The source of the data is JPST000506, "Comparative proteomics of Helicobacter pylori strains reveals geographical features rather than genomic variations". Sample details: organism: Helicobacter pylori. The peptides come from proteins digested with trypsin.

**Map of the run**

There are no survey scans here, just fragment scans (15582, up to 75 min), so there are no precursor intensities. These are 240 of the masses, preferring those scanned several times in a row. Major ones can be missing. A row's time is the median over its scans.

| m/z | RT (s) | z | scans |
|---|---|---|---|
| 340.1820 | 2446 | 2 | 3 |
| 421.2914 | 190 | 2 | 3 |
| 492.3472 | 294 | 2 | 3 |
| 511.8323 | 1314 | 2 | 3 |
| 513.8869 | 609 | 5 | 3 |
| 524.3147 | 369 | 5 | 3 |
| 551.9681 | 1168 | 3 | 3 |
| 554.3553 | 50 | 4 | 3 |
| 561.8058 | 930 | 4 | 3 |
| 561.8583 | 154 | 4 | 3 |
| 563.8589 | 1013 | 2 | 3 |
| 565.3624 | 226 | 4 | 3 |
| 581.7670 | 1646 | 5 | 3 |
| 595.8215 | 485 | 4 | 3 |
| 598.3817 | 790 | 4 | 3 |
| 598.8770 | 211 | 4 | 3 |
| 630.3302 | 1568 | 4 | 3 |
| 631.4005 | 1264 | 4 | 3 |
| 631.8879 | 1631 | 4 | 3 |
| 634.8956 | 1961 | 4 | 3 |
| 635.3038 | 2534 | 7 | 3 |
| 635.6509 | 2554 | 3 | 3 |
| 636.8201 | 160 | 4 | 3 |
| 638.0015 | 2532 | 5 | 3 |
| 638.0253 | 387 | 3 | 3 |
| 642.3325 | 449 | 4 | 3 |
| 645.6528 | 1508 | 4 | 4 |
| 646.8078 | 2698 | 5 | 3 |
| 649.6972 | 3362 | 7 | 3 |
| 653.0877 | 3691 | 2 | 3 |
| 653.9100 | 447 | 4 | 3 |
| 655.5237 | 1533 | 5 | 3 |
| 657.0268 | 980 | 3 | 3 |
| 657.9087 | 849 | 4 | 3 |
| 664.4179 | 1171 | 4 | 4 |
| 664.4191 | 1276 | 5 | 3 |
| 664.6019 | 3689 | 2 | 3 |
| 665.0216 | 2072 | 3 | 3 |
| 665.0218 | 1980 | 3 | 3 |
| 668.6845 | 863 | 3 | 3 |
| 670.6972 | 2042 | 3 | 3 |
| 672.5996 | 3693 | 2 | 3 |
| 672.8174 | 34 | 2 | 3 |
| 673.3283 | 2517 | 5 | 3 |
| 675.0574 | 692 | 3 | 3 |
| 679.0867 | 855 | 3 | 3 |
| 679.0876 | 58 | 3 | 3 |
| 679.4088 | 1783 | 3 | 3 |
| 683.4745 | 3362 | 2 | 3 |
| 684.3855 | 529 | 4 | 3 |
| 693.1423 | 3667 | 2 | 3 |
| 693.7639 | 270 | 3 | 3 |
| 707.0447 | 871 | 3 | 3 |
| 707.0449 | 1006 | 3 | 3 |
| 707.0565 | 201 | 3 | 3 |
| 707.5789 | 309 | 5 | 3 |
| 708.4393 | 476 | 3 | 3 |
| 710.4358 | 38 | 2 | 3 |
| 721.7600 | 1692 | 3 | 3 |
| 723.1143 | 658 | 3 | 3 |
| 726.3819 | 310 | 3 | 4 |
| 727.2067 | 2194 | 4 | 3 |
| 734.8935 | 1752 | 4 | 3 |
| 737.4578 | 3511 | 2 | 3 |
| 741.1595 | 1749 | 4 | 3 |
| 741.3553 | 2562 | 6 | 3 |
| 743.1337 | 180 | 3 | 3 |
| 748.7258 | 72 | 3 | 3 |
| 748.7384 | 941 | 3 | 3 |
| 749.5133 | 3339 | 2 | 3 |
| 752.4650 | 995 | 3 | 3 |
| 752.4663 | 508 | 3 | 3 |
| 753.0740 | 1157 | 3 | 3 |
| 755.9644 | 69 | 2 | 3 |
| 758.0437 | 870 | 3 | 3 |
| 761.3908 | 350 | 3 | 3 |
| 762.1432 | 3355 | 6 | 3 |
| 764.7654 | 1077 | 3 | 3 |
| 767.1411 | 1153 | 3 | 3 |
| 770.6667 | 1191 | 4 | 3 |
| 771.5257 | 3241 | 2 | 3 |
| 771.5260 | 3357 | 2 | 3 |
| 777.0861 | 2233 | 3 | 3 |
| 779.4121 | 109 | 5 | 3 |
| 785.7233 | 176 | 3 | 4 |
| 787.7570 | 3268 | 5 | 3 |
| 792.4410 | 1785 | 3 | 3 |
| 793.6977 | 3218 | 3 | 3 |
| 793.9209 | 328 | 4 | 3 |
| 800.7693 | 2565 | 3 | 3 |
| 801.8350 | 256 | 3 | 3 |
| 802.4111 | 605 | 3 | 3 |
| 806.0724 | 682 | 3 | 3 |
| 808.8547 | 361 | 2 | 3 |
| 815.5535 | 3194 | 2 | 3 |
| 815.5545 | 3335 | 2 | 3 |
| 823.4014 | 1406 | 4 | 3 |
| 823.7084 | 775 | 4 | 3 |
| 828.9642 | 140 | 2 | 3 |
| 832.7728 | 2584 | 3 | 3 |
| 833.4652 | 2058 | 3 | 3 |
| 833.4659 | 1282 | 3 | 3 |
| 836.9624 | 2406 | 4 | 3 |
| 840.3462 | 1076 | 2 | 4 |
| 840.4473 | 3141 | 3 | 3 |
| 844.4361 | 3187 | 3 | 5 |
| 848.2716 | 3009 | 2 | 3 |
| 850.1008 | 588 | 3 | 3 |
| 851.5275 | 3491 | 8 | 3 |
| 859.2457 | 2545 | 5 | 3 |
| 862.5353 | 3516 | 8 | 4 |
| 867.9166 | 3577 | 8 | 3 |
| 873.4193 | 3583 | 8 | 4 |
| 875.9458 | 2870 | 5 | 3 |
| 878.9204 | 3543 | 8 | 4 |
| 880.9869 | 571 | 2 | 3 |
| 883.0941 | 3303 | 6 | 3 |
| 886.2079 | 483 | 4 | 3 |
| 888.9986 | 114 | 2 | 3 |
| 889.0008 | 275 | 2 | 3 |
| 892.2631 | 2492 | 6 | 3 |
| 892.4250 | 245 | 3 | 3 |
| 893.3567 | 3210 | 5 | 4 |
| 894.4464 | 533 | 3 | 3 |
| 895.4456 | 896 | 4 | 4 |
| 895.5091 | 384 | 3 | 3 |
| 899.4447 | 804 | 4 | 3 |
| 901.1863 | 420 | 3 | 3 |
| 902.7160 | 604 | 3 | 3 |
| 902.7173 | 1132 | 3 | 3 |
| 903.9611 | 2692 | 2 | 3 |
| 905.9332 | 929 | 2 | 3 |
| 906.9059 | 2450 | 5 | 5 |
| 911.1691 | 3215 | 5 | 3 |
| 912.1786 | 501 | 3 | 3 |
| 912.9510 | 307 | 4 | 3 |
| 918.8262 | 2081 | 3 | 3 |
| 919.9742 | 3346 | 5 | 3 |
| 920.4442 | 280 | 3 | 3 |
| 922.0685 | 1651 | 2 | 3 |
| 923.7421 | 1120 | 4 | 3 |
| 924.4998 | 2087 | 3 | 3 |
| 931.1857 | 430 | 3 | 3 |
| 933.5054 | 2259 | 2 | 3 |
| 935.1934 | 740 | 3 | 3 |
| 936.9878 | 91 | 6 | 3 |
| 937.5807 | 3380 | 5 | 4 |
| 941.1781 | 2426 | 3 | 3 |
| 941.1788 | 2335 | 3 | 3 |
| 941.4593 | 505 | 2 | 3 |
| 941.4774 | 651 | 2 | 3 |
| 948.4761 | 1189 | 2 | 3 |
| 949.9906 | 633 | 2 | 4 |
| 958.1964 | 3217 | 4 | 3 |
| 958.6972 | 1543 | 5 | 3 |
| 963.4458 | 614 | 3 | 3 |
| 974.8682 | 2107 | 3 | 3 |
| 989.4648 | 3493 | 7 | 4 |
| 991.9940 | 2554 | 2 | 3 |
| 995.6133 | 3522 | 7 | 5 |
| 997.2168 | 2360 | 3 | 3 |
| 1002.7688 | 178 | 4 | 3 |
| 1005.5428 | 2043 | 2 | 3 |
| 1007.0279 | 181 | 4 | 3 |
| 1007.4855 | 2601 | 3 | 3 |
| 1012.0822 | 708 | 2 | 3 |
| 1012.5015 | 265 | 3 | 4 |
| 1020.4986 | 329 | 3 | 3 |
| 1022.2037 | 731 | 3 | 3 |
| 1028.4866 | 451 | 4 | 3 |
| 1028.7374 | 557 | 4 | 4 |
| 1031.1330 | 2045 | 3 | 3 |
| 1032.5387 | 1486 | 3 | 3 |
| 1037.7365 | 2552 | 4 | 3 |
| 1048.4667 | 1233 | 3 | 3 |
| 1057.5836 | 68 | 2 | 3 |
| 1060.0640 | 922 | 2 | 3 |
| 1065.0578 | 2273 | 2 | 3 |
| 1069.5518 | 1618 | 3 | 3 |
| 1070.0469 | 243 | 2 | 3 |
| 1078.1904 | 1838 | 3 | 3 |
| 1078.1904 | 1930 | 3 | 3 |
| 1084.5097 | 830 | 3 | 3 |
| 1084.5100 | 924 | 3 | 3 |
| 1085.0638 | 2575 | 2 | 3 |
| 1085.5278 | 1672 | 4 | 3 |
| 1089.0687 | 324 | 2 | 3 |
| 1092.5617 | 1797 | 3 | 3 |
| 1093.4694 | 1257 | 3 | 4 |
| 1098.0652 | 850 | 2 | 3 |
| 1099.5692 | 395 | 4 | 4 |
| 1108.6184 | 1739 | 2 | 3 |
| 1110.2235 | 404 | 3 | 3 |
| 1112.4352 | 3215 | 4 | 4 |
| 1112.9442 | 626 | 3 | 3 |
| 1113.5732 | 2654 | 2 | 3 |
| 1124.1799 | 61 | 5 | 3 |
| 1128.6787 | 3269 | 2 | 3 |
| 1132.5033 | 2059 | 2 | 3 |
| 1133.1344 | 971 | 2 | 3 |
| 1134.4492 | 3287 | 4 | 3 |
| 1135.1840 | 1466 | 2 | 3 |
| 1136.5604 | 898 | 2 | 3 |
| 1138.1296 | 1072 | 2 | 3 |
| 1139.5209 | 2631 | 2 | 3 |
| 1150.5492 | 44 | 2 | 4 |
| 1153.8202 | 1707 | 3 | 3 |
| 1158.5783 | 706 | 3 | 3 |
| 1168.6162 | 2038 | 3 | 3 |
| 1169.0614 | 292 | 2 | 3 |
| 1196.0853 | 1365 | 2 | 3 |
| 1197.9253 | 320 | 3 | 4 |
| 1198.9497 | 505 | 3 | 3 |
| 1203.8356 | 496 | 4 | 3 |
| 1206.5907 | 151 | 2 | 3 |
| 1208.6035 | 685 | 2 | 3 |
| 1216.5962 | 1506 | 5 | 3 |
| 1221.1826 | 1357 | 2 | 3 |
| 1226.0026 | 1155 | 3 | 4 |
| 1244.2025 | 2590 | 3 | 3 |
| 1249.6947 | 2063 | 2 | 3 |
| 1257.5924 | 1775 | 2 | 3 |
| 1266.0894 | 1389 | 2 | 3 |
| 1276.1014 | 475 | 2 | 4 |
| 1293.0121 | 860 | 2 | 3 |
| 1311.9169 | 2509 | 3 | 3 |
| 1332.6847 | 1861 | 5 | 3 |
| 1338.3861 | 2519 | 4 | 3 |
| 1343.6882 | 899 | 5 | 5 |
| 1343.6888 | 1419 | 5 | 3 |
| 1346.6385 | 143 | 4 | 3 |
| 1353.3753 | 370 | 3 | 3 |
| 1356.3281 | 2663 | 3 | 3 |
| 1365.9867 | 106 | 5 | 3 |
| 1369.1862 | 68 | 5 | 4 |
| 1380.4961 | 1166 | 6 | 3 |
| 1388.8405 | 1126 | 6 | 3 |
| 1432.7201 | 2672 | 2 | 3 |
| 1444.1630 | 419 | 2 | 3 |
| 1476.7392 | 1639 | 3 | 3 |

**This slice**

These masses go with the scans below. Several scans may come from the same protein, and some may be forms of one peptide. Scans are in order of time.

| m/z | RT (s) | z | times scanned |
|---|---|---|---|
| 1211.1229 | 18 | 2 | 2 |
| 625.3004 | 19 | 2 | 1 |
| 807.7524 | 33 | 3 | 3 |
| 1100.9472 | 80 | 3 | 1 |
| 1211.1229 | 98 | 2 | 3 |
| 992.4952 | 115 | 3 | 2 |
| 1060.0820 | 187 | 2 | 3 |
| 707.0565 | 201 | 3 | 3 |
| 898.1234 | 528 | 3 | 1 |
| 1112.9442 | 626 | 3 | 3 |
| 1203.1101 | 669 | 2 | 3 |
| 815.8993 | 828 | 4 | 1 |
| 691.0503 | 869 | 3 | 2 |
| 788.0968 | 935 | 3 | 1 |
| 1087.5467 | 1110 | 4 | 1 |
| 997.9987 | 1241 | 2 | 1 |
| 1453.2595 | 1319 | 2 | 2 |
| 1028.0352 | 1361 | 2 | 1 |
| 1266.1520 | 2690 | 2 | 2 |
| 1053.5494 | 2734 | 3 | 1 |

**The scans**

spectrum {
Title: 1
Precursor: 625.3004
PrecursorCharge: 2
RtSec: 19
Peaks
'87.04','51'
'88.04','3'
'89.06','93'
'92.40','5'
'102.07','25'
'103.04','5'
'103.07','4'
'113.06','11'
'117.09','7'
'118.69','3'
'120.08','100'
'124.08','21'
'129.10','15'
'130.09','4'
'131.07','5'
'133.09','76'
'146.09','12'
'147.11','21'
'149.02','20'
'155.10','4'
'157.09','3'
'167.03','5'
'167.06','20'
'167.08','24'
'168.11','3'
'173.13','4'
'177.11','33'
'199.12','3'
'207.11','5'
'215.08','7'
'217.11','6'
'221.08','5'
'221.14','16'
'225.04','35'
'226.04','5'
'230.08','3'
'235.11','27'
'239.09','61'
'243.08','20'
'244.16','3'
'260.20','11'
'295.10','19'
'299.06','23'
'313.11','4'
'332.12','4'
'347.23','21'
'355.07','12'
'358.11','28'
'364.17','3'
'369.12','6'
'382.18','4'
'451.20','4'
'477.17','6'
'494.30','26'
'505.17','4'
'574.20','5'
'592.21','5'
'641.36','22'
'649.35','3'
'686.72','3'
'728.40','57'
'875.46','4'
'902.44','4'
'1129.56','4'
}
Match: QMDFSFFSLK, 99%
Source protein: OriC activity response regulator (HK440_03015, A0A2T6NZ40)
Peak labels:
88.04	immonium D
120.08	immonium F
129.10	y1-H2O
130.09	y1-NH3
147.11	y1
243.08	b2-NH3
260.20	y2
347.23	y3
358.11	b3-NH3
364.17	internal FSF-H2O
382.18	internal FSF
494.30	y4
592.21	b5-NH3
641.36	y5
728.40	y6
875.46	y7

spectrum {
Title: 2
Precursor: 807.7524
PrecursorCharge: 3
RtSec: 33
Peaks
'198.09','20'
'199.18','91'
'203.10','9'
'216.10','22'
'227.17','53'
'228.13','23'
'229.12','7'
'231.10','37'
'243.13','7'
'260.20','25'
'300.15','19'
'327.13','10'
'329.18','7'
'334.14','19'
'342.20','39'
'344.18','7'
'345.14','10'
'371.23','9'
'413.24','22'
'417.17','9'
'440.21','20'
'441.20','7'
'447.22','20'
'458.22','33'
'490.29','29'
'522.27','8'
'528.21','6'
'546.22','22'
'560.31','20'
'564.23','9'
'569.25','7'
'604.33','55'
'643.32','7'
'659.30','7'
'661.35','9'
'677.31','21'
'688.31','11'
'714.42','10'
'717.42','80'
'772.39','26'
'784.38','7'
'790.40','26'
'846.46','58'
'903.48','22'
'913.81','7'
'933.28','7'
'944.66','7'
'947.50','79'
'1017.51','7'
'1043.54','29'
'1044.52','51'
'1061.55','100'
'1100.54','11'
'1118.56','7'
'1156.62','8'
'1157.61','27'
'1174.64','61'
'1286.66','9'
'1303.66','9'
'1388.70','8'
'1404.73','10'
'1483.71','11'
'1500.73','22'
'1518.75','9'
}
Match: ILDAFTELNTELNTELNTELK, 99%
Source protein: a variant or close relative of Restriction endonuclease subunit S (HGK51_03860, A0ABD7CC81)
Peak labels:
198.09	internal NT-H2O
199.18	a2
203.10	internal TE-CO
216.10	internal NT
227.17	b2
228.13	internal LN
229.12	internal LD
231.10	internal TE
243.13	internal EL
260.20	y2
300.15	internal LDA
327.13	internal NTE-H2O
329.18	internal LNT
334.14	internal DAF
342.20	b3
344.18	internal TEL
345.14	internal NTE
371.23	y3-H2O
413.24	b4
447.22	internal LDAF
458.22	internal TELN
490.29	y4
522.27	y9-H2O++
560.31	b5
604.33	y5
661.35	b6
717.42	y6
772.39	b7-H2O
790.40	b7
846.46	y7
903.48	b8
947.50	y8
1017.51	b9
1043.54	y9-H2O
1044.52	y9-NH3
1061.55	y9
1100.54	b10-H2O
1118.56	b10
1156.62	y10-H2O
1157.61	y10-NH3
1174.64	y10
1286.66	y11-NH3
1303.66	y11
1404.73	y12
1500.73	y13-H2O
1518.75	y13

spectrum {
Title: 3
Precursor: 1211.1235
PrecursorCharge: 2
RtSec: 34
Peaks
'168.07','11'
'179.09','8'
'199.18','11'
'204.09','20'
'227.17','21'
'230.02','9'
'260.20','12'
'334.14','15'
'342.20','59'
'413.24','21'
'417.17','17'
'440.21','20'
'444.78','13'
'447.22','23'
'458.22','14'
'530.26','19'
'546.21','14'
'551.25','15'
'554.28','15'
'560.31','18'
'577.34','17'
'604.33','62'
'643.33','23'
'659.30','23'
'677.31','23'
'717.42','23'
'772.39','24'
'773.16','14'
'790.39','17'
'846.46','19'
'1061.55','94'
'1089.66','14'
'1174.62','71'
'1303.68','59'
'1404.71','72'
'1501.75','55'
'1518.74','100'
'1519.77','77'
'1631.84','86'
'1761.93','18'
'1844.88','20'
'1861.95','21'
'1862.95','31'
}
The same neutral mass as scan 2, in a different charge state and at about the same time. Shared peaks include that scan's y5, y6, y7, y9, y10, y11, y12 and y13.
Match: ILDAFTELNTELNTELNTELK, 99%
Source protein: a variant or close relative of Restriction endonuclease subunit S (HGK51_03860, A0ABD7CC81)
Peak labels:
199.18	a2
227.17	b2
260.20	y2
334.14	internal DAF
342.20	b3
413.24	b4
447.22	internal LDAF
458.22	internal TELN
560.31	b5
604.33	y5
643.33	y11-H2O++
717.42	y6
772.39	b7-H2O
790.39	b7
846.46	y7
1061.55	y9
1174.62	y10
1303.68	y11
1404.71	y12
1501.75	y13-NH3
1518.74	y13
1631.84	y14
1844.88	y16-NH3
1861.95	y16
1862.95	y16 isotope

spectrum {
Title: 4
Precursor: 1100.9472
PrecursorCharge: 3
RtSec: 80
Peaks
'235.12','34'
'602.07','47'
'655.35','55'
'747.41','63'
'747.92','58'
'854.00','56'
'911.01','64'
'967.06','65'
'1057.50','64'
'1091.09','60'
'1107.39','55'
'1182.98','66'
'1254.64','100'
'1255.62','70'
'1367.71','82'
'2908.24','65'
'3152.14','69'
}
Match: IAPHIPIHLSTQANVLNLLDAQVFYDLGVK picked at isotope +1, 55%
Source protein: Protease (B0X56_00370, A0ABD6QZ50), if the peptide is right
Peak labels:
747.41	b14++
967.06	b18++
1254.64	y11
1367.71	y12

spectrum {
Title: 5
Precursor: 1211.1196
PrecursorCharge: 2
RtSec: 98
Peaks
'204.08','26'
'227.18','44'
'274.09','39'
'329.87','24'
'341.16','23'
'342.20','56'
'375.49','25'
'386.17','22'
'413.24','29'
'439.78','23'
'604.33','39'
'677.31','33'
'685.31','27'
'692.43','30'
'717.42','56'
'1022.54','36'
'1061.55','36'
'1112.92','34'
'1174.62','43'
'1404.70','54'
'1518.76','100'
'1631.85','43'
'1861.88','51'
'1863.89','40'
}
The same precursor as scan 3. Recurring here: that scan's b4, y5, y6, y9, y10, y12, y13 and y14.
Match: ILDAFTELNTELNTELNTELK, 99%
Source protein: a variant or close relative of Restriction endonuclease subunit S (HGK51_03860, A0ABD7CC81)
Peak labels:
227.18	b2
342.20	b3
413.24	b4
604.33	y5
717.42	y6
1061.55	y9
1174.62	y10
1404.70	y12
1518.76	y13
1631.85	y14

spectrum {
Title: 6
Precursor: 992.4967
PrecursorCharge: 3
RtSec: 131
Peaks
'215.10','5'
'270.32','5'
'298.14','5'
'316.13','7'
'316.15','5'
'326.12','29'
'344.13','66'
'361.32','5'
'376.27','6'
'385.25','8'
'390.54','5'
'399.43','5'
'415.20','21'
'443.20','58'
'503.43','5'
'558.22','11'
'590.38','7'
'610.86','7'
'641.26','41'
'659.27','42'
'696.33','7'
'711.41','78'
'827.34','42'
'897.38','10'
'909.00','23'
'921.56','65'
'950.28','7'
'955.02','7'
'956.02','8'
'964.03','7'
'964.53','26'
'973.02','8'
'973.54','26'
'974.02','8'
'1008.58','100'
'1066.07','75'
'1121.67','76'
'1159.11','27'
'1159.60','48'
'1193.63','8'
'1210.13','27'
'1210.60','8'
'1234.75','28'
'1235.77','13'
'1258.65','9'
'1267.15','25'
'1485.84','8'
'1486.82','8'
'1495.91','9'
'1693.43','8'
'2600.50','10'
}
Match: C(+39.99)SIVDTWWQTETGGHIISPLPGATPIR, 70%
Source protein: Acetyl-coenzyme A synthetase (acsA, O25686), if the peptide is right
Peak labels:
215.10	internal VD
316.13	a3
316.15	internal VDT
326.12	b3-H2O
344.13	b3
385.25	y3
415.20	a4
443.20	b4
558.22	b5
641.26	b6-H2O
659.27	b6
711.41	y7
827.34	b7-H2O
909.00	y18++
921.56	y9
964.03	y19-H2O++
964.53	y19-NH3++
973.02	y19++
1008.58	y10
1066.07	y20++
1121.67	y11
1159.11	y21++
1159.60	y21++ isotope
1234.75	y12
1258.65	y23-NH3++
1267.15	y23++
1485.84	y15

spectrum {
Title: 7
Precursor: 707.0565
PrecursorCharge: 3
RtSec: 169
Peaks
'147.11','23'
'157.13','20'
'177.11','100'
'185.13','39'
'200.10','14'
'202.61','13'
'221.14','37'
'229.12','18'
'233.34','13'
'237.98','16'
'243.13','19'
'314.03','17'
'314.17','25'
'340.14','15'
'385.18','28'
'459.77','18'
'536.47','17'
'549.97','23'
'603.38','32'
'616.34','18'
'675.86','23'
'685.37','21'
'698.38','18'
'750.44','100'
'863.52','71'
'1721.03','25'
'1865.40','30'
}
Match: ALELASTAQEELLFETILK, 90%
Source protein: Phosphotransacetylase (Pta) (HP_0905, O25563)
Peak labels:
147.11	y1
157.13	a2
185.13	b2
314.17	b3
603.38	y5
750.44	y6
863.52	y7

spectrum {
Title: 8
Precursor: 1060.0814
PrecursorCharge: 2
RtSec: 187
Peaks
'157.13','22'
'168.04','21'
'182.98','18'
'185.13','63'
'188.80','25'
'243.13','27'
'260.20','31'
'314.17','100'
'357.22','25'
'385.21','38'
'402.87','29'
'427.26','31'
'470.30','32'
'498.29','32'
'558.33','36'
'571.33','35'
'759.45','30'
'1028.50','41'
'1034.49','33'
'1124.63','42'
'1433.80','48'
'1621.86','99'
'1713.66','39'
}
Match: ALELASTAQEELLFETILK, 90%
Source protein: Phosphotransacetylase (Pta) (HP_0905, O25563)
Peak labels:
157.13	a2
185.13	b2
243.13	internal LE
260.20	y2
314.17	b3
427.26	b4
470.30	a5
498.29	b5
1433.80	y12
1621.86	y14

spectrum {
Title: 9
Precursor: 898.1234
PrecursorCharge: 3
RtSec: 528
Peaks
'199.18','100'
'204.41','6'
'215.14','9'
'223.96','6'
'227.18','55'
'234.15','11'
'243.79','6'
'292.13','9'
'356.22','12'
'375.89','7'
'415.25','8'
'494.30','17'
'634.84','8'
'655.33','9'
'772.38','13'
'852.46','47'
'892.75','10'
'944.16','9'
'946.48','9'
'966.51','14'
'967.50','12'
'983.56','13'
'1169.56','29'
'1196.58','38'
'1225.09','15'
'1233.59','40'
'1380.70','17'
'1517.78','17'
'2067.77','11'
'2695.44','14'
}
Match: LLESETM(+15.99)ELLHAITENPNFLFSK, 90%
Source protein: Cag13 (cag13, A4GMZ4)
Peak labels:
199.18	a2
215.14	internal IT
227.18	b2
234.15	y2
356.22	b3
494.30	y4
655.33	y11++
852.46	y7
966.51	y8
1196.58	y10
1225.09	y21-NH3++
1233.59	y21++
1380.70	y12
1517.78	y13

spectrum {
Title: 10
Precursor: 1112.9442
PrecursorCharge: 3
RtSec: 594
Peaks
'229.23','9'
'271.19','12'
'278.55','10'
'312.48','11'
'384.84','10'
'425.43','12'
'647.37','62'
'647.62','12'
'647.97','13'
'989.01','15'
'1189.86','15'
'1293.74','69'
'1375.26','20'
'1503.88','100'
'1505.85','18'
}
Match: SAIPYSISSNNIMQITIPIPPLEIQQEIVK, 60%
Source protein: Restriction endonuclease subunit S (HGK51_03860, A0ABD7CC81), if the peptide is right
Peak labels:
647.37	y11++
1293.74	y11
1503.88	y13

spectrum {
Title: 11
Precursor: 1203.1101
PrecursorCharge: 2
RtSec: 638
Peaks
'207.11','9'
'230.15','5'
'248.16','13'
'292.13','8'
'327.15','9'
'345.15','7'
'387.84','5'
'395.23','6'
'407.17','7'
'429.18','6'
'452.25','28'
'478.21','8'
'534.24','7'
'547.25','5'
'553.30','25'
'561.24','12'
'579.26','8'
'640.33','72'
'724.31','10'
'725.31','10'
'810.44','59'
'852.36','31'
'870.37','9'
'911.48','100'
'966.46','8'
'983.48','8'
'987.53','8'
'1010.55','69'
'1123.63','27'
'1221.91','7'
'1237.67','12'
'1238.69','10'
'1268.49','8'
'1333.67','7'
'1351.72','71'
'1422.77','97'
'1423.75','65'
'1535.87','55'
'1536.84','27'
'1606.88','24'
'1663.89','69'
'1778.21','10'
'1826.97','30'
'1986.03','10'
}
Match: AYWGTYGALANNIVTGLSTGFTK, 75%
Peak labels:
207.11	a2
230.15	y2-H2O
248.16	y2
292.13	internal YGA
327.15	internal WGT-H2O
345.15	internal WGT
395.23	y3
407.17	internal YWG
452.25	y4
478.21	b4
553.30	y5
561.24	b5-H2O
579.26	b5
640.33	y6
724.31	b6-H2O
810.44	y8
852.36	b8-H2O
870.37	b8
911.48	y9
983.48	b9
1010.55	y10
1123.63	y11
1237.67	y12
1351.72	y13
1422.77	y14
1606.88	y16
1663.89	y17
1826.97	y18

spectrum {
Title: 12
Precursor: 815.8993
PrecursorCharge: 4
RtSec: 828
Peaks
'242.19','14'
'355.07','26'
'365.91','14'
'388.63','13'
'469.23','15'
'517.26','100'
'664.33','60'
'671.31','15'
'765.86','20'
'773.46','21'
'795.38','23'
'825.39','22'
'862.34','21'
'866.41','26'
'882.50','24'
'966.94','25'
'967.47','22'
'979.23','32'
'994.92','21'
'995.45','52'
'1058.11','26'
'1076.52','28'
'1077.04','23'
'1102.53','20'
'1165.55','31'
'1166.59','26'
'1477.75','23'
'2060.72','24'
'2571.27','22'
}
Match: ILLKPDDVM(+15.99)DGVASM(+15.99)IHEVGIEAMFPDGTK, 90%
Source protein: a variant or close relative of Urease subunit alpha (ureA, P14916)
Peak labels:
242.19	internal LK
517.26	y5
664.33	y6
765.86	y14++
795.38	y7
866.41	y8
995.45	y9
1077.04	b20++
1165.55	y11

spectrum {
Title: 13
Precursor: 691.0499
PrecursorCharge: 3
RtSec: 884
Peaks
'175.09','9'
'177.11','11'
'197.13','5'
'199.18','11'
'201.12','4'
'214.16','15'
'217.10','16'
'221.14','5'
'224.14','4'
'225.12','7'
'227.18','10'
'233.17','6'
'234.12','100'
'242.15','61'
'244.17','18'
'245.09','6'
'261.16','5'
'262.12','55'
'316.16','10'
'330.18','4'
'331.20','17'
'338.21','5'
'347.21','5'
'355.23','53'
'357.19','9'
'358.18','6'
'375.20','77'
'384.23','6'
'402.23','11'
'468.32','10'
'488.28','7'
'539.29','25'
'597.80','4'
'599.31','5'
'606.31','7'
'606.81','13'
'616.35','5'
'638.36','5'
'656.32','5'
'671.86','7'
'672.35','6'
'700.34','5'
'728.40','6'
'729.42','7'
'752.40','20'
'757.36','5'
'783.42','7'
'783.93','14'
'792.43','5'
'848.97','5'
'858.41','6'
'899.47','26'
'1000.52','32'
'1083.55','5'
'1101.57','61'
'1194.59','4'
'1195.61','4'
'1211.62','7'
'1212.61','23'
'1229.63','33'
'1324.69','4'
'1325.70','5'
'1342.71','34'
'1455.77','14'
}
Match: NFLLQILQTQFNAHASPK picked at isotope +1, 80%; or NFLLQILQTQFN(+0.98)AHASPK, 5%
The 1 Da shift has two readings: isotope or deamidation.
Source protein: UDP-MurNac-pentapeptide presynthetase MurF (B0X41_08405, A0AB36K9H4)
Peak labels under the best match:
234.12	a2
244.17	y2
245.09	b2-NH3
262.12	b2
331.20	y3
347.21	a3
355.23	internal LLQ
357.19	b3-H2O
358.18	b3-NH3
375.20	b3
384.23	y4-H2O
402.23	y4
468.32	internal LLQI
488.28	b4
539.29	y5
599.31	b5-NH3
616.35	b5
729.42	b6

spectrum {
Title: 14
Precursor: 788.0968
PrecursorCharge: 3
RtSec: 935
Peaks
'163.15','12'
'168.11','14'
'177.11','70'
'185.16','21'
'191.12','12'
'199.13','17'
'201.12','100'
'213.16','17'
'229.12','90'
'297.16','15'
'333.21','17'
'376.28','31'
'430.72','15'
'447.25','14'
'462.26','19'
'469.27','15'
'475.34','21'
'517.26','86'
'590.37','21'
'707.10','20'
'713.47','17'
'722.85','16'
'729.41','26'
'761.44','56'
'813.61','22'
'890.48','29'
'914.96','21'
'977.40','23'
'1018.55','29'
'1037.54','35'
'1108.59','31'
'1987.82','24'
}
Match: unassigned

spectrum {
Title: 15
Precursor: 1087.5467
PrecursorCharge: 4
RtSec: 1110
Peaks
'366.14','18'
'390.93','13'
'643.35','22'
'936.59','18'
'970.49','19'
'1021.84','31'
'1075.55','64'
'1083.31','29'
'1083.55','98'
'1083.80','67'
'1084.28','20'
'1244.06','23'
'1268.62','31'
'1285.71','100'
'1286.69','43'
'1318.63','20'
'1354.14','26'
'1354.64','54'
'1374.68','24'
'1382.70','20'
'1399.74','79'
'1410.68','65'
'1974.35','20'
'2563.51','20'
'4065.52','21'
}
Match: KVGIFNYITQFVNTHQEEEDENALKNPLSEALEGLTQK, 60%
Source protein: a variant or close relative of L-glutamate gamma-semialdehyde dehydrogenase (F7218_02085, A0A7K1NZN3), if the peptide is right
Peak labels:
643.35	y12++
1075.55	y10
1083.31	prec-NH3++++
1285.71	y12
1318.63	b22++
1354.14	b23++
1354.64	b23++ isotope
1382.70	y13-NH3
1399.74	y13
1410.68	b24++

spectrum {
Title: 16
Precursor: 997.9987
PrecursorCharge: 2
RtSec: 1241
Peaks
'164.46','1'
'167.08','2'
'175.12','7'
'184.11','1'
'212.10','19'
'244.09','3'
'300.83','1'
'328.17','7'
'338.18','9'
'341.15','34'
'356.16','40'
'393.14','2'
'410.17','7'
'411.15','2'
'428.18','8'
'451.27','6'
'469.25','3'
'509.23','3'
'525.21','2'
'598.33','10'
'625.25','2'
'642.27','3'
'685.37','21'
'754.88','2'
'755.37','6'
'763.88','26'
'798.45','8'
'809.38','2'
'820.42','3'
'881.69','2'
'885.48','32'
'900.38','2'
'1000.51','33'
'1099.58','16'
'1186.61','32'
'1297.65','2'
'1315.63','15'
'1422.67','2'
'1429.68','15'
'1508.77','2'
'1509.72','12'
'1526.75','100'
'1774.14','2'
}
Match: C(+39.99)VLLPNESVDSLSFLYR, 70%
Source protein: NADH-quinone oxidoreductase (B0X64_04090, A0A3N5CQW8), if the peptide is right
Peak labels:
175.12	y1
184.11	internal PN-CO
212.10	internal PN
244.09	internal NE
328.17	a3
338.18	y2
341.15	internal PNE
356.16	b3
428.18	internal PNES
451.27	y3
469.25	b4
598.33	y4
642.27	internal PNESVD
685.37	y5
754.88	y13-H2O++
755.37	y13-NH3++
763.88	y13++
798.45	y6
809.38	b7
820.42	y14++
885.48	y7
1000.51	y8
1099.58	y9
1186.61	y10
1509.72	y13-NH3
1526.75	y13

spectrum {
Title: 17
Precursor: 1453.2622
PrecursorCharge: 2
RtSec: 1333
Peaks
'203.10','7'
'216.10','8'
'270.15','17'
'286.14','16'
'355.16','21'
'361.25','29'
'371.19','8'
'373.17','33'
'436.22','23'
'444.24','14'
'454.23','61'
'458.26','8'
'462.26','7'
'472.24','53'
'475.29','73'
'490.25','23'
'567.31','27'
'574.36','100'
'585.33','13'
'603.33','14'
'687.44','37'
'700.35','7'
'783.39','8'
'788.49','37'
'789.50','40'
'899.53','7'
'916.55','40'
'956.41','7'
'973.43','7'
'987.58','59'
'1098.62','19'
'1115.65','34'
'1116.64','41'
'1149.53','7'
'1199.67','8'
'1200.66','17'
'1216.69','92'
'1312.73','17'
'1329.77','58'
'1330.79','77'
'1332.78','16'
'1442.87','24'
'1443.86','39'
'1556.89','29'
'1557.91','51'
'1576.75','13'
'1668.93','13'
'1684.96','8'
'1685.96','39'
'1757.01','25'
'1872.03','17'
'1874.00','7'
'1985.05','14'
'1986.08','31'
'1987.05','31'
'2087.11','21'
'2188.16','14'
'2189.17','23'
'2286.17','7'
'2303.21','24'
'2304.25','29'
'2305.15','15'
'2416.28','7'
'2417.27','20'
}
Match: TTTSVIDTTNDAQN(+0.98)LLTQAQTIVNTLK, 70%; or TTTSVIDTTNDAQ(+0.98)NLLTQAQTIVNTLK, 25%
Too few site-determining ions to place the modification firmly.
Source protein: HopQ (hopQ, Q3KRX2)
Peak labels under the best match:
203.10	b2
216.10	internal TN
286.14	b3-H2O
361.25	y3
373.17	b4-H2O
458.26	y4-NH3
462.26	a5
472.24	b5-H2O
475.29	y4
490.25	b5
574.36	y5
585.33	b6-H2O
603.33	b6
687.44	y6
700.35	b7-H2O
788.49	y7
899.53	y8-NH3
916.55	y8
987.58	y9
1098.62	y10-NH3
1115.65	y10
1116.64	y10 isotope
1149.53	b11
1199.67	y11-NH3
1216.69	y11
1312.73	y12-NH3
1329.77	y12
1442.87	y13
1443.86	y13 isotope
1557.91	y14
1576.75	b15
1668.93	y15-NH3
1685.96	y15
1757.01	y16
1872.03	y17
1986.08	y18
2087.11	y19
2188.16	y20
2189.17	y20 isotope
2286.17	y21-NH3
2303.21	y21
2416.28	y22
2417.27	y22 isotope

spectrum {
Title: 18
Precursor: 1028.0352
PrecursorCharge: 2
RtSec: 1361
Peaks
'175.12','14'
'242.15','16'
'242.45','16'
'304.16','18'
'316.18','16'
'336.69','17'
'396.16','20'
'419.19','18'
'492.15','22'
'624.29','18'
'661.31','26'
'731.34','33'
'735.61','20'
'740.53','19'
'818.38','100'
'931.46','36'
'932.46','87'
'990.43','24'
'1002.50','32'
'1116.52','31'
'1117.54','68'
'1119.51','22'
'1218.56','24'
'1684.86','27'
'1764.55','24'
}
Match: QLQLIQLVEVLEDDDER, 90%
Source protein: Transcription termination/antitermination protein NusA (nusA, Q9ZJA6)
Peak labels:
175.12	y1
242.15	b2
304.16	y2
419.19	y3
990.43	y8
1218.56	y10

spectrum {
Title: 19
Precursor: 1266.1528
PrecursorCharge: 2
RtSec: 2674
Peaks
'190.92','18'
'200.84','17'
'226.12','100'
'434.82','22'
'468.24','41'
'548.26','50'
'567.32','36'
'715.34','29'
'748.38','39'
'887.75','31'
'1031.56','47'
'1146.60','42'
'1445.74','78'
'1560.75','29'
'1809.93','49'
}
Match: unknown

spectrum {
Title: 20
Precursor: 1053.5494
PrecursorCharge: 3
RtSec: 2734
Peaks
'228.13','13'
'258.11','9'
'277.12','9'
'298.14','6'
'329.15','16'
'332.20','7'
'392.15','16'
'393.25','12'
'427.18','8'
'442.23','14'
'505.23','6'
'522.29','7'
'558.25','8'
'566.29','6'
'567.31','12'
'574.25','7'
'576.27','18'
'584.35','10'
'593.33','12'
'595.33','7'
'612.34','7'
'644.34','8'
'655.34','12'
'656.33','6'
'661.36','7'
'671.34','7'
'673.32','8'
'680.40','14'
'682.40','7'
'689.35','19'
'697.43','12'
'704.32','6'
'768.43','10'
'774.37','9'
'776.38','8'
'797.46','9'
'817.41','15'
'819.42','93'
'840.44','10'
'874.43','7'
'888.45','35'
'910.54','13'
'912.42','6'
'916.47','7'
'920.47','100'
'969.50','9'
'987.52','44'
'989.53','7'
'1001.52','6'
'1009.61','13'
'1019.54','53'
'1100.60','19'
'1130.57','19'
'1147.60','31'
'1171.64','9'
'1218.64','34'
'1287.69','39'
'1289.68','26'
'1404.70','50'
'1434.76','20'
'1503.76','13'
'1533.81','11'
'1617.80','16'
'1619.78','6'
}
Match: ALFEDIQAVIAEQLNVDAAQVTPEAEFVK, 99%
Source protein: Acyl carrier protein (acpP, Q9ZLS1)
Peak labels:
228.13	internal LN
258.11	internal EQ
277.12	internal FE
298.14	internal PEA
329.15	internal AEQ
332.20	b3
392.15	internal FED
393.25	y3
427.18	internal PEAE
442.23	internal IAEQ
505.23	internal LFED
522.29	y4
558.25	b5-H2O
576.27	b5
593.33	y5
661.36	a6
671.34	b6-H2O
673.32	internal PEAEFV
689.35	b6
817.41	b7
819.42	y7
888.45	b8
920.47	y8
969.50	b9-H2O
987.52	b9
1019.54	y9
1100.60	b10
1130.57	y10-NH3
1147.60	y10
1171.64	b11
1218.64	y11
1289.68	y12
1404.70	y13
1503.76	y14
1617.80	y15

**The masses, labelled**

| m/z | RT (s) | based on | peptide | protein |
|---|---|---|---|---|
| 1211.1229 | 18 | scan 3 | ILDAFTELNTELNTELNTELK | a variant or close relative of Restriction endonuclease subunit S (A0ABD7CC81) |
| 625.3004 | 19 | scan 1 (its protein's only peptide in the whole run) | QMDFSFFSLK | OriC activity response regulator (A0A2T6NZ40) (rests on one peptide) |
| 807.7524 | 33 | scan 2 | ILDAFTELNTELNTELNTELK | a variant or close relative of Restriction endonuclease subunit S (A0ABD7CC81) |
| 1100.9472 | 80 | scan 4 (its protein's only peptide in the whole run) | IAPHIPIHLSTQANVLNLLDAQVFYDLGVK picked at isotope +1 (uncertain) | Protease (A0ABD6QZ50), if the peptide is right (rests on one peptide) |
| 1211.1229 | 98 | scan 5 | ILDAFTELNTELNTELNTELK | a variant or close relative of Restriction endonuclease subunit S (A0ABD7CC81) |
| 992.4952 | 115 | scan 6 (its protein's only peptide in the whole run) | C(+39.99)SIVDTWWQTETGGHIISPLPGATPIR (uncertain) | acsA, if the peptide is right (rests on one peptide) |
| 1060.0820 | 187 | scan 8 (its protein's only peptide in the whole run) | ALELASTAQEELLFETILK | Phosphotransacetylase (Pta) (O25563) (rests on one peptide) |
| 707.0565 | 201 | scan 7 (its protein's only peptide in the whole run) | ALELASTAQEELLFETILK | Phosphotransacetylase (Pta) (O25563) (rests on one peptide) |
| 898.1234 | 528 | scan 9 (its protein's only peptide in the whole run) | LLESETM(+15.99)ELLHAITENPNFLFSK | cag13 (rests on one peptide) |
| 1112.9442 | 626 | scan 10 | SAIPYSISSNNIMQITIPIPPLEIQQEIVK (uncertain) | Restriction endonuclease subunit S (A0ABD7CC81), if the peptide is right |
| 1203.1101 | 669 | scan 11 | AYWGTYGALANNIVTGLSTGFTK (uncertain) | - |
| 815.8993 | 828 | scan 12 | ILLKPDDVM(+15.99)DGVASM(+15.99)IHEVGIEAMFPDGTK | a variant or close relative of ureA |
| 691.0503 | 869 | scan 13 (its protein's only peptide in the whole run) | NFLLQILQTQFNAHASPK picked at isotope +1 (uncertain) | UDP-MurNac-pentapeptide presynthetase MurF (A0AB36K9H4) (rests on one peptide) |
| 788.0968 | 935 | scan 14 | unknown | - |
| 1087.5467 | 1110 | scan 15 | KVGIFNYITQFVNTHQEEEDENALKNPLSEALEGLTQK (uncertain) | a variant or close relative of L-glutamate gamma-semialdehyde dehydrogenase (A0A7K1NZN3), if the peptide is right |
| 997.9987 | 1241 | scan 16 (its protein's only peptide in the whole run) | C(+39.99)VLLPNESVDSLSFLYR (uncertain) | NADH-quinone oxidoreductase (A0A3N5CQW8), if the peptide is right (rests on one peptide) |
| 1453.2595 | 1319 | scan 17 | TTTSVIDTTNDAQN(+0.98)LLTQAQTIVNTLK (site uncertain) | hopQ |
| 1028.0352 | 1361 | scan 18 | QLQLIQLVEVLEDDDER | nusA |
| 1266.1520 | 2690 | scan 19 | unknown | - |
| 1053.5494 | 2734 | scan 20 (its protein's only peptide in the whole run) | ALFEDIQAVIAEQLNVDAAQVTPEAEFVK | acpP (rests on one peptide) |